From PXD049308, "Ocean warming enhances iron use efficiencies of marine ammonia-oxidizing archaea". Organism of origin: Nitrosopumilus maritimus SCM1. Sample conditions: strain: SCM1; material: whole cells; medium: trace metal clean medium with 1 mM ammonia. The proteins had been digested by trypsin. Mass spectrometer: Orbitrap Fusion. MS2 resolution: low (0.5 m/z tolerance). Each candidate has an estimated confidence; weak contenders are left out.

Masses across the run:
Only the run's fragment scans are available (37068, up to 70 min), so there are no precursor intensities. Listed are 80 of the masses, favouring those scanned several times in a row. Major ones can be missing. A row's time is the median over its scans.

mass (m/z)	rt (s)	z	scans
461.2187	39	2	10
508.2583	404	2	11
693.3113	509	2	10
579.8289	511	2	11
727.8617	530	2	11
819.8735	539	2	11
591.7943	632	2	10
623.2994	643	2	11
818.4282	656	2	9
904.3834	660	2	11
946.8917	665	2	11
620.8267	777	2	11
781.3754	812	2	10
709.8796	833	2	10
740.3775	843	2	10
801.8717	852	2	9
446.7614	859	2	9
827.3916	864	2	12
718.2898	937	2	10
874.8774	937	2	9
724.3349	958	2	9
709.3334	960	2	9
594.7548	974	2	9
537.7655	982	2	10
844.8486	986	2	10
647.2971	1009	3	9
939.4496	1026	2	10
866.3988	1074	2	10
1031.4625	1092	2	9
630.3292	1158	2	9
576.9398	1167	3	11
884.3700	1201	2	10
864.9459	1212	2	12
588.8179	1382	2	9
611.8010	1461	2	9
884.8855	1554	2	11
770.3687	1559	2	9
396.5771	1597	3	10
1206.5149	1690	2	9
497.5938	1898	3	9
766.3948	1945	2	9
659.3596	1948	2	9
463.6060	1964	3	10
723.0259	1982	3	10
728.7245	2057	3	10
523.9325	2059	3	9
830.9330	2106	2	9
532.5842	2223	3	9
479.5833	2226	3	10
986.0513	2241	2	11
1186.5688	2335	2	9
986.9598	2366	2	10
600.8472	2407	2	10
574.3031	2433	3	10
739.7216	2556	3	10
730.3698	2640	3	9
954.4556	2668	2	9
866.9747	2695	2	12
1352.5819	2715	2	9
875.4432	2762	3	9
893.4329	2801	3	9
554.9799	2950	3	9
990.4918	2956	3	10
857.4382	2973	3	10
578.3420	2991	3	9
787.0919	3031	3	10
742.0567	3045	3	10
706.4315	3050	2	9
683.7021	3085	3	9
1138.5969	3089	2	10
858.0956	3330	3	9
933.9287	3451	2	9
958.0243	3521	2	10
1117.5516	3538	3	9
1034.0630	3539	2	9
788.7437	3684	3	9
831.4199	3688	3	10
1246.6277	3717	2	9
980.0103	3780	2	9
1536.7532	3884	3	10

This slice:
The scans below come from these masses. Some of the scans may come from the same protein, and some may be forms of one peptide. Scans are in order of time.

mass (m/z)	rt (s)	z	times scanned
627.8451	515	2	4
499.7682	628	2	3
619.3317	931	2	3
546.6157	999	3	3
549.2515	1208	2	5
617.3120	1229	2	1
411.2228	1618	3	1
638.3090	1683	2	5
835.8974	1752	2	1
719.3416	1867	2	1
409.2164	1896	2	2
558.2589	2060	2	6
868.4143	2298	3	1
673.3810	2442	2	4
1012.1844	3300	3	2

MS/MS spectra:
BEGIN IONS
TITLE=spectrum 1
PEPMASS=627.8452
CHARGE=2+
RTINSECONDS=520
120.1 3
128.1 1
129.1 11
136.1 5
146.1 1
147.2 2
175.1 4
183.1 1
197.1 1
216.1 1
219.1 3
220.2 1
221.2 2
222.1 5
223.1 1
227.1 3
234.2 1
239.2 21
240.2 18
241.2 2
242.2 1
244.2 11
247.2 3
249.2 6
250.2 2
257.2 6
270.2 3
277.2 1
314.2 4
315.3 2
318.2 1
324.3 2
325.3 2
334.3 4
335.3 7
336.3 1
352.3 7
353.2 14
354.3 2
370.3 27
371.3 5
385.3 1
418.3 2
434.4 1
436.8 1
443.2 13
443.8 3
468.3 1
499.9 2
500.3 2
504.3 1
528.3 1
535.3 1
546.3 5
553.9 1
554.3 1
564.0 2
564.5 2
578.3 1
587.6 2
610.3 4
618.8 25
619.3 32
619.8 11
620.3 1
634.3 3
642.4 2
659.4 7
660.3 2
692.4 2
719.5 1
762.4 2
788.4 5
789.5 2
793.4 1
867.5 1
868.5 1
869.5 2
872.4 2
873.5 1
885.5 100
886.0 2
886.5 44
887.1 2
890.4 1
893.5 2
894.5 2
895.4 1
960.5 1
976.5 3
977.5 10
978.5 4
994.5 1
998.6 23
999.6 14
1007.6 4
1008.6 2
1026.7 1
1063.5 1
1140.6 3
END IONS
Shortlist:
  QKLPEIQNER: 0.99
Explained peaks:
175.1 y1 +R
546.3 y4 +QNE
659.4 y5 +I
788.4 y6 +E
885.5 y7 +P
443.2 y7^2
998.6 y8 +L
499.9 y8^2
257.2 b2 +QK
370.3 b3 +L
642.4 y5-NH3
239.2 b2-H2O
352.3 b3-H2O
353.2 b3-NH3
619.3 prec-H2O^2
354.3 b3-NH3 13C
371.3 b3 13C
660.3 y5 13C
789.5 y6 13C
999.6 y8 13C

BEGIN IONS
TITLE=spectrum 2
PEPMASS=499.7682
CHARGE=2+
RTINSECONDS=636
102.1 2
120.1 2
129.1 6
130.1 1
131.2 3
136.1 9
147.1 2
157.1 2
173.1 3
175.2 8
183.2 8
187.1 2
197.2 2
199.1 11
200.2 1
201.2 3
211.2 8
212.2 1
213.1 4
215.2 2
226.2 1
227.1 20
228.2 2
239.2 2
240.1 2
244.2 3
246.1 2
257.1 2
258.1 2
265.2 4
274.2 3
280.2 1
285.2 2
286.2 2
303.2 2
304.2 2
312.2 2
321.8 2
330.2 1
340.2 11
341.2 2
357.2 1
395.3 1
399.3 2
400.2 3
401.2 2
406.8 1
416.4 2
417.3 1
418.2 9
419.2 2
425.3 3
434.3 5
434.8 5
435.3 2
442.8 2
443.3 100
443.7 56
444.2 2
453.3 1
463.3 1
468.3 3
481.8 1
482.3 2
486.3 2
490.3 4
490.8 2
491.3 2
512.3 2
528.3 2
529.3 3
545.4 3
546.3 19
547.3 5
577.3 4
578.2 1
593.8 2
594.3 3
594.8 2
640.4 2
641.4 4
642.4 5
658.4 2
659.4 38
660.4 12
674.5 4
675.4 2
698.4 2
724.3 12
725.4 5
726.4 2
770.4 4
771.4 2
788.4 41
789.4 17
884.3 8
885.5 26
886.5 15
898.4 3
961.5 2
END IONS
Relative to scan 1, this peptide measures about 256.15 Da lighter. Recurring here: scan 1's y1, y4, y5, y6, y7 and y7^2.
Shortlist:
  LPEIQNER: 0.99
Explained peaks:
175.2 y1 +R
418.2 y3 +NE
546.3 y4 +Q
659.4 y5 +I
788.4 y6 +E
885.5 y7 +P
443.3 y7^2
211.2 b2 +LP
340.2 b3 +E
400.2 y3-H2O
529.3 y4-NH3
641.4 y5-H2O
642.4 y5-NH3
770.4 y6-H2O
183.2 a2
312.2 a3
419.2 y3 13C
547.3 y4 13C
660.4 y5 13C
789.4 y6 13C
886.5 y7 13C

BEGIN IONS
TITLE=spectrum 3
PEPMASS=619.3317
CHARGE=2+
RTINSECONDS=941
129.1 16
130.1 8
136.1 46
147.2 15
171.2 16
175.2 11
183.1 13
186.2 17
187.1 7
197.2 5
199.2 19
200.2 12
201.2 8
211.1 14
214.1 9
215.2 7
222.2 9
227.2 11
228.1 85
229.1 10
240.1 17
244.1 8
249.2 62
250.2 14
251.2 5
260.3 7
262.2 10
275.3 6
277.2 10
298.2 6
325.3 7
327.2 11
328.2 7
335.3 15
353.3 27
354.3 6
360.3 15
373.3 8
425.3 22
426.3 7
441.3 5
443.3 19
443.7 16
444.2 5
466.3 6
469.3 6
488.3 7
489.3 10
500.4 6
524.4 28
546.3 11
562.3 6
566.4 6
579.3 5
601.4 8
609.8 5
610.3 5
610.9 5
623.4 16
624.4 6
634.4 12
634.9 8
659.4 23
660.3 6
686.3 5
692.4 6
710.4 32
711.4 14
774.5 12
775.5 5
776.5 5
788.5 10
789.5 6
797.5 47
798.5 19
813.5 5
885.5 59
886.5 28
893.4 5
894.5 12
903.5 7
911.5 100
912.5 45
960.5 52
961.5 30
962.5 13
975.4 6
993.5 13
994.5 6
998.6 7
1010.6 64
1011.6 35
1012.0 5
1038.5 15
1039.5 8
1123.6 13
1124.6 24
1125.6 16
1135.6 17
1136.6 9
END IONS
Relative to scan 1, the neutral mass is about 17.03 Da lighter. Shared peaks include scan 1's y1, y4, y5, y6, y7, y7^2 and y8. Shifted by that mass: scan 1's b2 to 240.1, b3 to 353.3.
Shortlist:
  (-17.03)-QKLPEIQNER: 0.90
Explained peaks:
175.2 y1 +R
546.3 y4 +QNE
659.4 y5 +I
788.5 y6 +E
885.5 y7 +P
443.3 y7^2
998.6 y8 +L
240.1 b2 +(-17.03)-QK
353.3 b3 +L
579.3 b5 +PE
692.4 b6 +I
222.2 b2-H2O
335.3 b3-H2O
562.3 b5-NH3
325.3 a3
610.3 prec-H2O^2
354.3 b3 13C
660.3 y5 13C
789.5 y6 13C
886.5 y7 13C

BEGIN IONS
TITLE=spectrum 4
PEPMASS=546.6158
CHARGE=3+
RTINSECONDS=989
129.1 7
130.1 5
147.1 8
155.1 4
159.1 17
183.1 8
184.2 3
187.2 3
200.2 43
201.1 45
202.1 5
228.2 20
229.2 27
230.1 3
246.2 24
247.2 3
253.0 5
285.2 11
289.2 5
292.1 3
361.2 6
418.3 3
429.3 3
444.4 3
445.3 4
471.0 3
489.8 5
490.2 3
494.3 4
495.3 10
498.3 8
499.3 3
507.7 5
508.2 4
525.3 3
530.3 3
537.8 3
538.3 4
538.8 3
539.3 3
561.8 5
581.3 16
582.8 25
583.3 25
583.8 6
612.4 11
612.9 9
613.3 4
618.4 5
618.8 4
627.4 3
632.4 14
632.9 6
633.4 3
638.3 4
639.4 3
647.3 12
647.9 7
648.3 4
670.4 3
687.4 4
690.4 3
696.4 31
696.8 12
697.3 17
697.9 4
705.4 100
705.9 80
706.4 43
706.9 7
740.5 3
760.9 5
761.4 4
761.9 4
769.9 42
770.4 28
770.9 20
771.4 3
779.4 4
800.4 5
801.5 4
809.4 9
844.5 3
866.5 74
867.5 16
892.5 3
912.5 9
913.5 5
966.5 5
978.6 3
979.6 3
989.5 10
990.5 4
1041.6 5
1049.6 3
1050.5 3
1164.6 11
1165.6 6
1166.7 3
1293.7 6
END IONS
Shortlist:
  VEWTRPEIEHDVK: 0.99
Explained peaks:
147.1 y1 +K
246.2 y2 +V
361.2 y3 +D
498.3 y4 +H
627.4 y5 +E
740.5 y6 +I
966.5 y8 +PE
612.4 y10^2 +TR
705.4 y11^2 +W
769.9 y12^2 +E
229.2 b2 +VE
129.1 y1-H2O
228.2 y2-H2O
201.1 a2
696.4 y11-H2O^2 or b11^2
159.1 immonium W
499.3 y4 13C

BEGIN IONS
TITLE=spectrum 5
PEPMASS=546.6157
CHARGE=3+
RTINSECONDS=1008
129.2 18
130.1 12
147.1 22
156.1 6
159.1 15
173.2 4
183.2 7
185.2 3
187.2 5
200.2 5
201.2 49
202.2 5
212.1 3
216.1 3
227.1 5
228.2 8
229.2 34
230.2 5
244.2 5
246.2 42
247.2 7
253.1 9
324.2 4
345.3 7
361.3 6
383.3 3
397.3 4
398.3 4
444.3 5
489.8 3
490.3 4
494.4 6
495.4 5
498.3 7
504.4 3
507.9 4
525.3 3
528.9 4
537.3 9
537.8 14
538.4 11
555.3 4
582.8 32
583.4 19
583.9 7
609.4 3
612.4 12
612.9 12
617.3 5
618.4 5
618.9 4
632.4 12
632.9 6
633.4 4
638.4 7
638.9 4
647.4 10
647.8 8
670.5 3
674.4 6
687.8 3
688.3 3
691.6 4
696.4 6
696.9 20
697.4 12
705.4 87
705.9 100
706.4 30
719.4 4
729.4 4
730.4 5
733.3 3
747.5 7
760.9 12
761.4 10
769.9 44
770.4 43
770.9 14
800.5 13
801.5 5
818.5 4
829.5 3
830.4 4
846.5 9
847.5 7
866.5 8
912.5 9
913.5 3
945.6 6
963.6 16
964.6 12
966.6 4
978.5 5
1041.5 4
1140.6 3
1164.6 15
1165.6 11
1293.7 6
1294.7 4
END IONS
The same precursor as scan 4 and at about the same time. The peaks in common include scan 4's b2, y1, y2, y3, y8, y10^2, y11^2 and y12^2.
Shortlist:
  VEWTRPEIEHDVK: 0.99
Explained peaks:
147.1 y1 +K
246.2 y2 +V
361.3 y3 +D
966.6 y8
612.4 y10^2 +TR
705.4 y11^2 +W
769.9 y12^2 +E
229.2 b2 +VE
1140.6 b9
129.2 y1-H2O
228.2 y2-H2O
609.4 y5-H2O
760.9 y12-H2O^2
397.3 b3-H2O
201.2 a2
159.1 immonium W

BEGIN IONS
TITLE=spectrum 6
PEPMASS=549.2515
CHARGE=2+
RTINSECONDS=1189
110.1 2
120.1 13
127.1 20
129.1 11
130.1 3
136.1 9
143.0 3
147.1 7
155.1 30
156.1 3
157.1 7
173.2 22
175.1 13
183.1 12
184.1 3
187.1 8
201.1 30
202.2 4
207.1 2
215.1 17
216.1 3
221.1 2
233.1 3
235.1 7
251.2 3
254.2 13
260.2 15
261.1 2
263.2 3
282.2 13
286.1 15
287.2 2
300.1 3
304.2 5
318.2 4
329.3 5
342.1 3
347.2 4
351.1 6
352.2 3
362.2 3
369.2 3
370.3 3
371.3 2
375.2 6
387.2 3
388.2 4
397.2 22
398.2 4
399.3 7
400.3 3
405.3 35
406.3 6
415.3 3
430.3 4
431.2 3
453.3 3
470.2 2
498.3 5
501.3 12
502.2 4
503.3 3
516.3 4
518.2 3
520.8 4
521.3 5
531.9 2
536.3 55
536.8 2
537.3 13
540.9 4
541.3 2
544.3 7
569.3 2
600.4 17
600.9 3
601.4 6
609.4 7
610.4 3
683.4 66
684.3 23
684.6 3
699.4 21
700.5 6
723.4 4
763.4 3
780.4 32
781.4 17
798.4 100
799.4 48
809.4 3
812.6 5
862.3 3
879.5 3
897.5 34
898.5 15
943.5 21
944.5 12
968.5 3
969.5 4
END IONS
Shortlist:
  EAVDFMTER: 0.99
Explained peaks:
175.1 y1 +R
304.2 y2 +E
405.3 y3 +T
536.3 y4 +M
683.4 y5 +F
798.4 y6 +D
897.5 y7 +V
968.5 y8 +A
201.1 b2 +EA
300.1 b3 +V
415.3 b4 +D
286.1 y2-H2O
518.2 y4-H2O
879.5 y7-H2O
183.1 b2-H2O
282.2 b3-H2O
397.2 b4-H2O
544.3 b5-H2O
173.2 a2
120.1 immonium F
398.2 b4-H2O 13C
406.3 y3 13C
684.3 y5 13C
799.4 y6 13C
898.5 y7 13C

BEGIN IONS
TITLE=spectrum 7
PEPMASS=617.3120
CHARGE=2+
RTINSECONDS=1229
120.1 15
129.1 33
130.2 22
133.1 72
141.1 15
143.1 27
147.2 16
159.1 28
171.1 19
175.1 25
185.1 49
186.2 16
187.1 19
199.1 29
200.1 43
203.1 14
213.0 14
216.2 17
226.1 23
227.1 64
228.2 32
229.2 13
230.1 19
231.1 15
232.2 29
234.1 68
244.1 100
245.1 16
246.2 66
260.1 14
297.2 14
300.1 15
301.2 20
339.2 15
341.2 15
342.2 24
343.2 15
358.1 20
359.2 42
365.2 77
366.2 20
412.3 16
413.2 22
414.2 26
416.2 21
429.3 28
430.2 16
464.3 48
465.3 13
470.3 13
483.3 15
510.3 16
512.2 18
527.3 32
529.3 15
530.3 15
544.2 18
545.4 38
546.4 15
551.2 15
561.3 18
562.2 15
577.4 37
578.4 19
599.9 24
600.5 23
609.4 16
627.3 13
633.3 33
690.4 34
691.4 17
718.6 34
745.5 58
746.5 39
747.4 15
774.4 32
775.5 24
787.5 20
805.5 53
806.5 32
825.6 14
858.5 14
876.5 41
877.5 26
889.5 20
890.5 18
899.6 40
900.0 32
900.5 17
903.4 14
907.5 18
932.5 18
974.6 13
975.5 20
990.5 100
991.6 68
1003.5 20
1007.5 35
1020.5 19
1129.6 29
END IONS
Shortlist:
  DQNADLIVMSK: 0.99
Explained peaks:
147.2 y1 +K
234.1 y2 +S
365.2 y3 +M
464.3 y4 +V
577.4 y5 +I
690.4 y6 +L
805.5 y7 +D
876.5 y8 +A
990.5 y9 +N
244.1 b2 +DQ
358.1 b3 +N
429.3 b4 +A
544.2 b5 +D
129.1 y1-H2O
787.5 y7-H2O
858.5 y8-H2O
226.1 b2-H2O
227.1 b2-NH3
412.3 b4-NH3
216.2 a2 or y2-H2O
366.2 y3 13C
465.3 y4 13C
578.4 y5 13C
691.4 y6 13C
806.5 y7 13C
877.5 y8 13C
991.6 y9 13C

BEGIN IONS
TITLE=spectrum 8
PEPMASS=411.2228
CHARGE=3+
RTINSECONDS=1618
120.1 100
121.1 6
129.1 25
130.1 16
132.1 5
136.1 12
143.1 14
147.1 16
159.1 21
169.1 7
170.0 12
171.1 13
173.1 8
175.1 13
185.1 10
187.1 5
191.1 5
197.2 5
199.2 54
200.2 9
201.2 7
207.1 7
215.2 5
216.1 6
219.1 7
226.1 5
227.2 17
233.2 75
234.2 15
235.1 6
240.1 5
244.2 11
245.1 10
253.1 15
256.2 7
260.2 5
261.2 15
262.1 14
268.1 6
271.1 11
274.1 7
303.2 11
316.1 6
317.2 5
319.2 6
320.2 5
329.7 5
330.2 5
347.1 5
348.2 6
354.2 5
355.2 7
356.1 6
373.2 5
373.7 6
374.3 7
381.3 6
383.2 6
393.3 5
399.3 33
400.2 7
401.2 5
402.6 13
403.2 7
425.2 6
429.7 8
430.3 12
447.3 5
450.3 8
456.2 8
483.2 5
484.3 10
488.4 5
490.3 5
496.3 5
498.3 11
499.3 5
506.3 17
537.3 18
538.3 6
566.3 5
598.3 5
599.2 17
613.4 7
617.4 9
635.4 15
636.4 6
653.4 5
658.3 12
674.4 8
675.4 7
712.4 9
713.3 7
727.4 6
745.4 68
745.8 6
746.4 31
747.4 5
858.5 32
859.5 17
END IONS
Shortlist:
  ILFLSC(+57.02)VHDK: 0.99
Explained peaks:
147.1 y1 +K
262.1 y2 +D
399.3 y3 +H
498.3 y4 +V
658.3 y5 +C(+57.02)
329.7 y5^2
745.4 y6 +S
858.5 y7 +L
429.7 y7^2
227.2 b2 +IL
374.3 b3 +F
199.2 a2
244.2 y2-H2O or b4^2
120.1 immonium F
400.2 y3 13C
859.5 y7 13C

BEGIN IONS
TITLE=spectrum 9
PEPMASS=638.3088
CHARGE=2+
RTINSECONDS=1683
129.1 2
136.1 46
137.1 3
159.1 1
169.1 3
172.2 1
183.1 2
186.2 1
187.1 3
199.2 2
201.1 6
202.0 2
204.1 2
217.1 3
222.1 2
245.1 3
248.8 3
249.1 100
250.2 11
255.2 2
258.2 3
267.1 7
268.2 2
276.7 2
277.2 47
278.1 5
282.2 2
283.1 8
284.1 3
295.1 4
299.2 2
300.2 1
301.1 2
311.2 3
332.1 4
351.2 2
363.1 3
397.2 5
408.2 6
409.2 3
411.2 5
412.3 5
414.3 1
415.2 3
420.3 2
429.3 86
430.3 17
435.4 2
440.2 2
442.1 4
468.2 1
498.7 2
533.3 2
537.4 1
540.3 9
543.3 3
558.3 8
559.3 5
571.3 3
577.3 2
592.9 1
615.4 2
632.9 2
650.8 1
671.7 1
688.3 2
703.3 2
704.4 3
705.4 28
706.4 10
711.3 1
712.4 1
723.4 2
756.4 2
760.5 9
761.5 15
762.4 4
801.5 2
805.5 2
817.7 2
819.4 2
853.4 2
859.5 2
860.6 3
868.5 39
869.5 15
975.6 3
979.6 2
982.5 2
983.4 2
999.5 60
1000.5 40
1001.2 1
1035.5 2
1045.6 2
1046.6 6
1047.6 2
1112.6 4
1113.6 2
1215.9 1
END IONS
Shortlist:
  YIMYFEPGQK: 0.99
Explained peaks:
332.1 y3 +GQK
429.3 y4 +P
558.3 y5 +E
705.4 y6 +F
868.5 y7 +Y
999.5 y8 +M
277.2 b2 +YI
408.2 b3 +M
571.3 b4 +Y
129.1 y1-H2O
258.2 y2-NH3
411.2 y4-H2O
412.3 y4-NH3
540.3 y5-H2O
249.1 a2
543.3 a4
819.4 a6
430.3 y4 13C
706.4 y6 13C
869.5 y7 13C
1000.5 y8 13C

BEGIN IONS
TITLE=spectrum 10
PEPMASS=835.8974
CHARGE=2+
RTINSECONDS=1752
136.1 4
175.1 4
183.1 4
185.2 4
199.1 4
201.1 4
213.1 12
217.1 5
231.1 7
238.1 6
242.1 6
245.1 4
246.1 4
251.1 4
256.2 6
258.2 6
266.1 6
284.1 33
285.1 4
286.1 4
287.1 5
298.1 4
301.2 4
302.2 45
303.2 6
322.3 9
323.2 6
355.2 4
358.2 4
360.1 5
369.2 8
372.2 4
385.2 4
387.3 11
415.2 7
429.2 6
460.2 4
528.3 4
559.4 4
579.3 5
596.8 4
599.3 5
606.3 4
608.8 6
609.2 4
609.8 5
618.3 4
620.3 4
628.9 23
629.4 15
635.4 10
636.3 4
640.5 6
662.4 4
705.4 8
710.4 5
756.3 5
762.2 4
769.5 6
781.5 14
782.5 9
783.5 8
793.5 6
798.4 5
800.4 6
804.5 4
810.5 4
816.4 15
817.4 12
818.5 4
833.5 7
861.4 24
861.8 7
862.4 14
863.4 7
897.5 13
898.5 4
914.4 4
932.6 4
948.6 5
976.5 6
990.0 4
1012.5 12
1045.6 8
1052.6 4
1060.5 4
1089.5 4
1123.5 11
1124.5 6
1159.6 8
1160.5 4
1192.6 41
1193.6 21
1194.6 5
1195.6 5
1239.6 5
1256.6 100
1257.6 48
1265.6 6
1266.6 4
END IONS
Shortlist:
  ETAIPFDGAGYM(+15.99)LNR: 0.99
Explained peaks:
175.1 y1 +R
769.5 y6
897.5 y8 +GA
1012.5 y9 +D
1159.6 y10 +F
1256.6 y11 +P
628.9 y11^2
231.1 b2 +ET
302.2 b3 +A
415.2 b4 +I
385.2 y3-NH3
1239.6 y11-NH3
213.1 b2-H2O
284.1 b3-H2O
756.3 b7-H2O
387.3 a4
136.1 immonium Y
898.5 y8 13C
1160.5 y10 13C
1257.6 y11 13C

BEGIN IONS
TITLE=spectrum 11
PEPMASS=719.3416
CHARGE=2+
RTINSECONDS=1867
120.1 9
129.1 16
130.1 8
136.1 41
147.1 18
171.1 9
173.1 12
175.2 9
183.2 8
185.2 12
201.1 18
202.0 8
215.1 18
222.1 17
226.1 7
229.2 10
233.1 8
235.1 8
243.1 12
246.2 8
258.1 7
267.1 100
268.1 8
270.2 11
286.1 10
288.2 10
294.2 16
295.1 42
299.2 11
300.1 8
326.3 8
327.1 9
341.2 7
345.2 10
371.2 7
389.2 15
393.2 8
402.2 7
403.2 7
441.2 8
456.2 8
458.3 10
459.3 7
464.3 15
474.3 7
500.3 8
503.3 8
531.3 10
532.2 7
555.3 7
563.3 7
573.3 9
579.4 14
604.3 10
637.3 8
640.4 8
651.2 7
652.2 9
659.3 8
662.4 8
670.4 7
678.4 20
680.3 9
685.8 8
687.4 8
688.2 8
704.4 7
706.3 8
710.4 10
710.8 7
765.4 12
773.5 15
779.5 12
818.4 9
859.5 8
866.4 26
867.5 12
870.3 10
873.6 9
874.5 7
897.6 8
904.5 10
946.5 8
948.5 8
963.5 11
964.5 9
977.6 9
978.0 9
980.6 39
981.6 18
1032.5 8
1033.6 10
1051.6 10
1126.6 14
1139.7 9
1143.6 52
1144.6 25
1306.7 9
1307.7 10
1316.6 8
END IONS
Shortlist:
  MYYNSTVDAVFK: 0.99
Explained peaks:
147.1 y1 +K
294.2 y2 +F
393.2 y3 +V
464.3 y4 +A
579.4 y5 +D
678.4 y6 +V
779.5 y7 +T
866.4 y8 +S
980.6 y9 +N
1143.6 y10 +Y
1306.7 y11 +Y
295.1 b2 +MY
458.3 b3 +Y
659.3 b5 +NS
859.5 b7 +TV
129.1 y1-H2O
963.5 y9-NH3
563.3 y10-H2O^2
441.2 b3-NH3
555.3 b4-NH3
267.1 a2
946.5 a8
710.4 prec-H2O^2
120.1 immonium F
136.1 immonium Y
867.5 y8 13C
981.6 y9 13C

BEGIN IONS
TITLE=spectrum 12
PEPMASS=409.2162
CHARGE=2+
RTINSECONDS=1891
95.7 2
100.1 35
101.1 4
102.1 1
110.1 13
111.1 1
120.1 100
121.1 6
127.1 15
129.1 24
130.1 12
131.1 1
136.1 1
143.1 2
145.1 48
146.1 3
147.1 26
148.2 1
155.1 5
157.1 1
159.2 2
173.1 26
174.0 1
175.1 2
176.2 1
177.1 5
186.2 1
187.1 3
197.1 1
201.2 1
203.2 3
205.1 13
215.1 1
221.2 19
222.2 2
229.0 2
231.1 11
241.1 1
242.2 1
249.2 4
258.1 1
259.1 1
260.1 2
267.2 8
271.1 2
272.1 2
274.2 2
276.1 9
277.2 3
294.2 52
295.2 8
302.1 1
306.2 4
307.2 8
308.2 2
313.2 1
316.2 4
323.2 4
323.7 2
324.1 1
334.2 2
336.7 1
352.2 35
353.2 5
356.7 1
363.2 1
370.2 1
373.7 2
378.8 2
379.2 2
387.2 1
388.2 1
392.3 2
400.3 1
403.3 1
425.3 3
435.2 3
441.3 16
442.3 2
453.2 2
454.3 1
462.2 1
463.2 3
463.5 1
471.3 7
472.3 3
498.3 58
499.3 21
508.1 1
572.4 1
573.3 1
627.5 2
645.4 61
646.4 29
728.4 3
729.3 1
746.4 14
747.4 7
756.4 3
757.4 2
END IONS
Shortlist:
  ATFGFFK: 0.99
Explained peaks:
147.1 y1 +K
294.2 y2 +F
441.3 y3 +F
498.3 y4 +G
645.4 y5 +F
323.2 y5^2
746.4 y6 +T
173.1 b2 +AT
129.1 y1-H2O
276.1 y2-H2O
728.4 y6-H2O
155.1 b2-H2O
145.1 a2
120.1 immonium F
442.3 y3 13C
499.3 y4 13C
646.4 y5 13C
747.4 y6 13C

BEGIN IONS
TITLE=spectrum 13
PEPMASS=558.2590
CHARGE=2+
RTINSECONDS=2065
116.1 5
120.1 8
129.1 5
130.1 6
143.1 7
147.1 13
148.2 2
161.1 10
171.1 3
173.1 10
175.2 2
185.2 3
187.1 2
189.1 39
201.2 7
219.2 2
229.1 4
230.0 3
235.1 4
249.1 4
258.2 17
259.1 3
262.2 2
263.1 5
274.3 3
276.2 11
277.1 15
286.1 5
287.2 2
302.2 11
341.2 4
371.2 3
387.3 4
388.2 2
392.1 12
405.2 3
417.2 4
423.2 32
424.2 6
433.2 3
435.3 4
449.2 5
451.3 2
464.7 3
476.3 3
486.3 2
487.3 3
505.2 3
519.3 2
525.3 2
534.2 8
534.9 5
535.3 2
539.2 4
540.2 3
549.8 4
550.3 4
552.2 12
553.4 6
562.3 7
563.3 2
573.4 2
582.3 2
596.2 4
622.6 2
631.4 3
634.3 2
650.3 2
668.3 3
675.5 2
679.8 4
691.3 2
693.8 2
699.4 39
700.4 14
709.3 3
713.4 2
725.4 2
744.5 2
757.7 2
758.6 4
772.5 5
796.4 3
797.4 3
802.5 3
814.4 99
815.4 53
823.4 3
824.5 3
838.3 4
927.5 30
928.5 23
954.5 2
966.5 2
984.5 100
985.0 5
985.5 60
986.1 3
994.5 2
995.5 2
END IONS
Shortlist:
  MGIDFEFEK: 0.99
Explained peaks:
147.1 y1 +K
276.2 y2 +E
423.2 y3 +F
552.2 y4 +E
277.1 y4^2
699.4 y5 +F
814.4 y6 +D
927.5 y7 +I
984.5 y8 +G
189.1 b2 +MG
302.2 b3 +I
417.2 b4 +D
129.1 y1-H2O
258.2 y2-H2O
405.2 y3-H2O
534.2 y4-H2O
796.4 y6-H2O
797.4 y6-NH3
966.5 y8-H2O
171.1 b2-H2O
161.1 a2
274.3 a3
120.1 immonium F
424.2 y3 13C
553.4 y4 13C
700.4 y5 13C
815.4 y6 13C

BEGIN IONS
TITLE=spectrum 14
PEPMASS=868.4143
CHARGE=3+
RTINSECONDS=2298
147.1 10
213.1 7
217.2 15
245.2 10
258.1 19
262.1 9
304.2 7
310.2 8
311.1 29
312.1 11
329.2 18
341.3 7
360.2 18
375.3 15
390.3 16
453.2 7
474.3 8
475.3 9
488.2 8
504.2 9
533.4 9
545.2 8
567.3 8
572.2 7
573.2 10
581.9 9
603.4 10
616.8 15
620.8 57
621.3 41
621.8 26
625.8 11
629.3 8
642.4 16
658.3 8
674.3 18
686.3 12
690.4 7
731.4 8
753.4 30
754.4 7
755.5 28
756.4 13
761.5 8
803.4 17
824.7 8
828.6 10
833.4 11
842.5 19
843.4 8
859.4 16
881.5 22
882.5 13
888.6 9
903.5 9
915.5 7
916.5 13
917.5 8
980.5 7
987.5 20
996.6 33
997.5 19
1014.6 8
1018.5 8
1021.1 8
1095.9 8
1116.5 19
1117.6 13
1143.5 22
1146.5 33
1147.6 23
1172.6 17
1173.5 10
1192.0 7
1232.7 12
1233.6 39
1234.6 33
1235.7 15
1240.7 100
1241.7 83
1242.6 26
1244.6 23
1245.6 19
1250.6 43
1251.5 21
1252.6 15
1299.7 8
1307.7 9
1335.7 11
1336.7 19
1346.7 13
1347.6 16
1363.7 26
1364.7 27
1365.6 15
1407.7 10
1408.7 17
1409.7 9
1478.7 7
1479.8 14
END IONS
Shortlist:
  GVM(+15.99)AFSPDKETAIPFDGAGYMLNR: 0.99
Explained peaks:
533.4 y4
753.4 y6 +GY
881.5 y8 +GA
996.6 y9 +D
1143.5 y10 +F
572.2 y10^2
1240.7 y11 +P
620.8 y11^2
304.2 b3 +GVM(+15.99)
375.3 b4 +A
475.3 b9^2
1250.6 b12 +ETA
625.8 b12^2
1363.7 b13 +I
1336.7 y12-NH3
1407.7 y13-NH3
803.4 b8-H2O
616.8 b12-H2O^2
882.5 y8 13C
997.5 y9 13C
1241.7 y11 13C
1251.5 b12 13C
1364.7 b13 13C

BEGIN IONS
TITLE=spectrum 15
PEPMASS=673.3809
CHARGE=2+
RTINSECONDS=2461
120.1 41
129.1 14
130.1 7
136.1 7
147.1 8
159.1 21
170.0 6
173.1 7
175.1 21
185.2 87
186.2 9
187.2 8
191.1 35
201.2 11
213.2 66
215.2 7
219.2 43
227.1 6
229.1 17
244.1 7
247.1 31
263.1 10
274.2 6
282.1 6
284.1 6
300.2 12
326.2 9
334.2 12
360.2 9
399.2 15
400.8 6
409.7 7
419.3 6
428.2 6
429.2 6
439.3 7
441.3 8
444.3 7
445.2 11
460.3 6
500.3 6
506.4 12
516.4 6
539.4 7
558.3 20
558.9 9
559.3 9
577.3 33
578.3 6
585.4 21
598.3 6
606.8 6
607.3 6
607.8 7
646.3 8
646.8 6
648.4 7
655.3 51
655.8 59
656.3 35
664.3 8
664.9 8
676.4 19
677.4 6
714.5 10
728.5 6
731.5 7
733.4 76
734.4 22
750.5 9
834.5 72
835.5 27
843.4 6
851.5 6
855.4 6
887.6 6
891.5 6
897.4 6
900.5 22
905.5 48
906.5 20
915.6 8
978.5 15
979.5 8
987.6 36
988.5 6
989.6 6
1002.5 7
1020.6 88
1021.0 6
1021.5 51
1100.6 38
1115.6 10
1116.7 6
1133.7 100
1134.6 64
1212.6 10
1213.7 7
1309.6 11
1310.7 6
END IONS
Shortlist:
  LVIDATGVASMLR: 0.99
Explained peaks:
175.1 y1 +R
419.3 y3 +ML
506.4 y4 +S
577.3 y5 +A
676.4 y6 +V
733.4 y7 +G
834.5 y8 +T
905.5 y9 +A
1020.6 y10 +D
1133.7 y11 +I
213.2 b2 +LV
326.2 b3 +I
441.3 b4 +D
887.6 y9-H2O
1002.5 y10-H2O
1115.6 y11-H2O
558.3 y11-H2O^2
185.2 a2
585.4 a6
578.3 y5 13C
677.4 y6 13C
734.4 y7 13C
835.5 y8 13C
906.5 y9 13C
1134.6 y11 13C

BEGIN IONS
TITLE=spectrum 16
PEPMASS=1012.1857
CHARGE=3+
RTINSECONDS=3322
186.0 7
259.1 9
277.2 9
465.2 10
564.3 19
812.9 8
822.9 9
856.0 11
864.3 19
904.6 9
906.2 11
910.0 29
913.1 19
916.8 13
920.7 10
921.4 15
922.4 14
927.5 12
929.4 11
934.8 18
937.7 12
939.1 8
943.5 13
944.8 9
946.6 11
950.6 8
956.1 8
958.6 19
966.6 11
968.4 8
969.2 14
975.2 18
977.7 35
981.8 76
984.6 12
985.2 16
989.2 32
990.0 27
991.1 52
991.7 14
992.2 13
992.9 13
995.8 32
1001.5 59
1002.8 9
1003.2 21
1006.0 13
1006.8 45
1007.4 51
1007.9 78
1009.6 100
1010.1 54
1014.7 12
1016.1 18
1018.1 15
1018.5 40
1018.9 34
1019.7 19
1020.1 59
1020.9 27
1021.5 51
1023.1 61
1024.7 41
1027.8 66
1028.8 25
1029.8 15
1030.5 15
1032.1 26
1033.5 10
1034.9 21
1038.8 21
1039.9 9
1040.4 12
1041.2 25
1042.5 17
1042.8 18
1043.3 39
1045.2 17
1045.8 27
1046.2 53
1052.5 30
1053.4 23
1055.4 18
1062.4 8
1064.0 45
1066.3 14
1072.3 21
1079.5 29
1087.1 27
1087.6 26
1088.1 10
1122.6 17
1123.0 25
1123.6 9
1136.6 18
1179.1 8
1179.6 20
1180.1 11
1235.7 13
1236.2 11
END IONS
Shortlist:
  ADYDVIIAGGGLAGTITAQAISHYTNQNAK isolated at M+1: 0.35
  other: 0.65
Explained peaks:
1062.4 y9
1001.5 y19^2
1087.1 y22^2 +GGG
1122.6 y23^2 +A
1179.1 y24^2 +I
1235.7 y25^2 +I
465.2 b4
564.3 b5 +V
1180.1 b24^2
977.7 b21-H2O^2
1030.5 y20^2 or b22^2
1006.0 prec-H2O^3

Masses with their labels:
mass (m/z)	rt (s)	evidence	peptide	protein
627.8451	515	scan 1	QKLPEIQNER	Geranylgeranyl reductase (A9A4V6)
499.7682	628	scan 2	LPEIQNER	Geranylgeranyl reductase (A9A4V6)
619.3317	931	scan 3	(-17.03)-QKLPEIQNER	Geranylgeranyl reductase (A9A4V6)
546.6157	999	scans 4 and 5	VEWTRPEIEHDVK	Geranylgeranyl reductase (A9A4V6)
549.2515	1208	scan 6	EAVDFMTER	Geranylgeranyl reductase (A9A4V6)
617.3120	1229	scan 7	DQNADLIVMSK	UspA domain protein (A9A2J1)
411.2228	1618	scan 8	ILFLSC(+57.02)VHDK	UspA domain protein (A9A2J1)
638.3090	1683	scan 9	YIMYFEPGQK	Geranylgeranyl reductase (A9A4V6)
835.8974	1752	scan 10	ETAIPFDGAGYM(+15.99)LNR	Geranylgeranyl reductase (A9A4V6)
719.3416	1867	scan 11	MYYNSTVDAVFK	UspA domain protein (A9A2J1)
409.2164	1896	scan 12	ATFGFFK	UspA domain protein (A9A2J1)
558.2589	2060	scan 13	MGIDFEFEK	Geranylgeranyl reductase (A9A4V6)
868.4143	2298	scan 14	GVM(+15.99)AFSPDKETAIPFDGAGYMLNR	Geranylgeranyl reductase (A9A4V6)
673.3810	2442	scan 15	LVIDATGVASMLR	Geranylgeranyl reductase (A9A4V6)
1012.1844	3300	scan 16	ADYDVIIAGGGLAGTITAQAISHYTNQNAK isolated at M+1 (only a guess)	Geranylgeranyl reductase (A9A4V6), if the peptide is right

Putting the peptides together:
- Scans 1, 2, 3, 4, 5, 6, 9, 10, 13, 14 and 15: 9 peptides of Geranylgeranyl reductase (Nmar_1514, A9A4V6). These scans cover residues 60-68, 71-117, 121-129, 161-173 and 197-206 of its 485 residues. Scan 16 may belong here too.
- Scans 7, 8, 11 and 12: 4 peptides of UspA domain protein (Nmar_1334, A9A2J1). These scans cover residues 38-54, 107-117 and 127-138 of its 148 residues.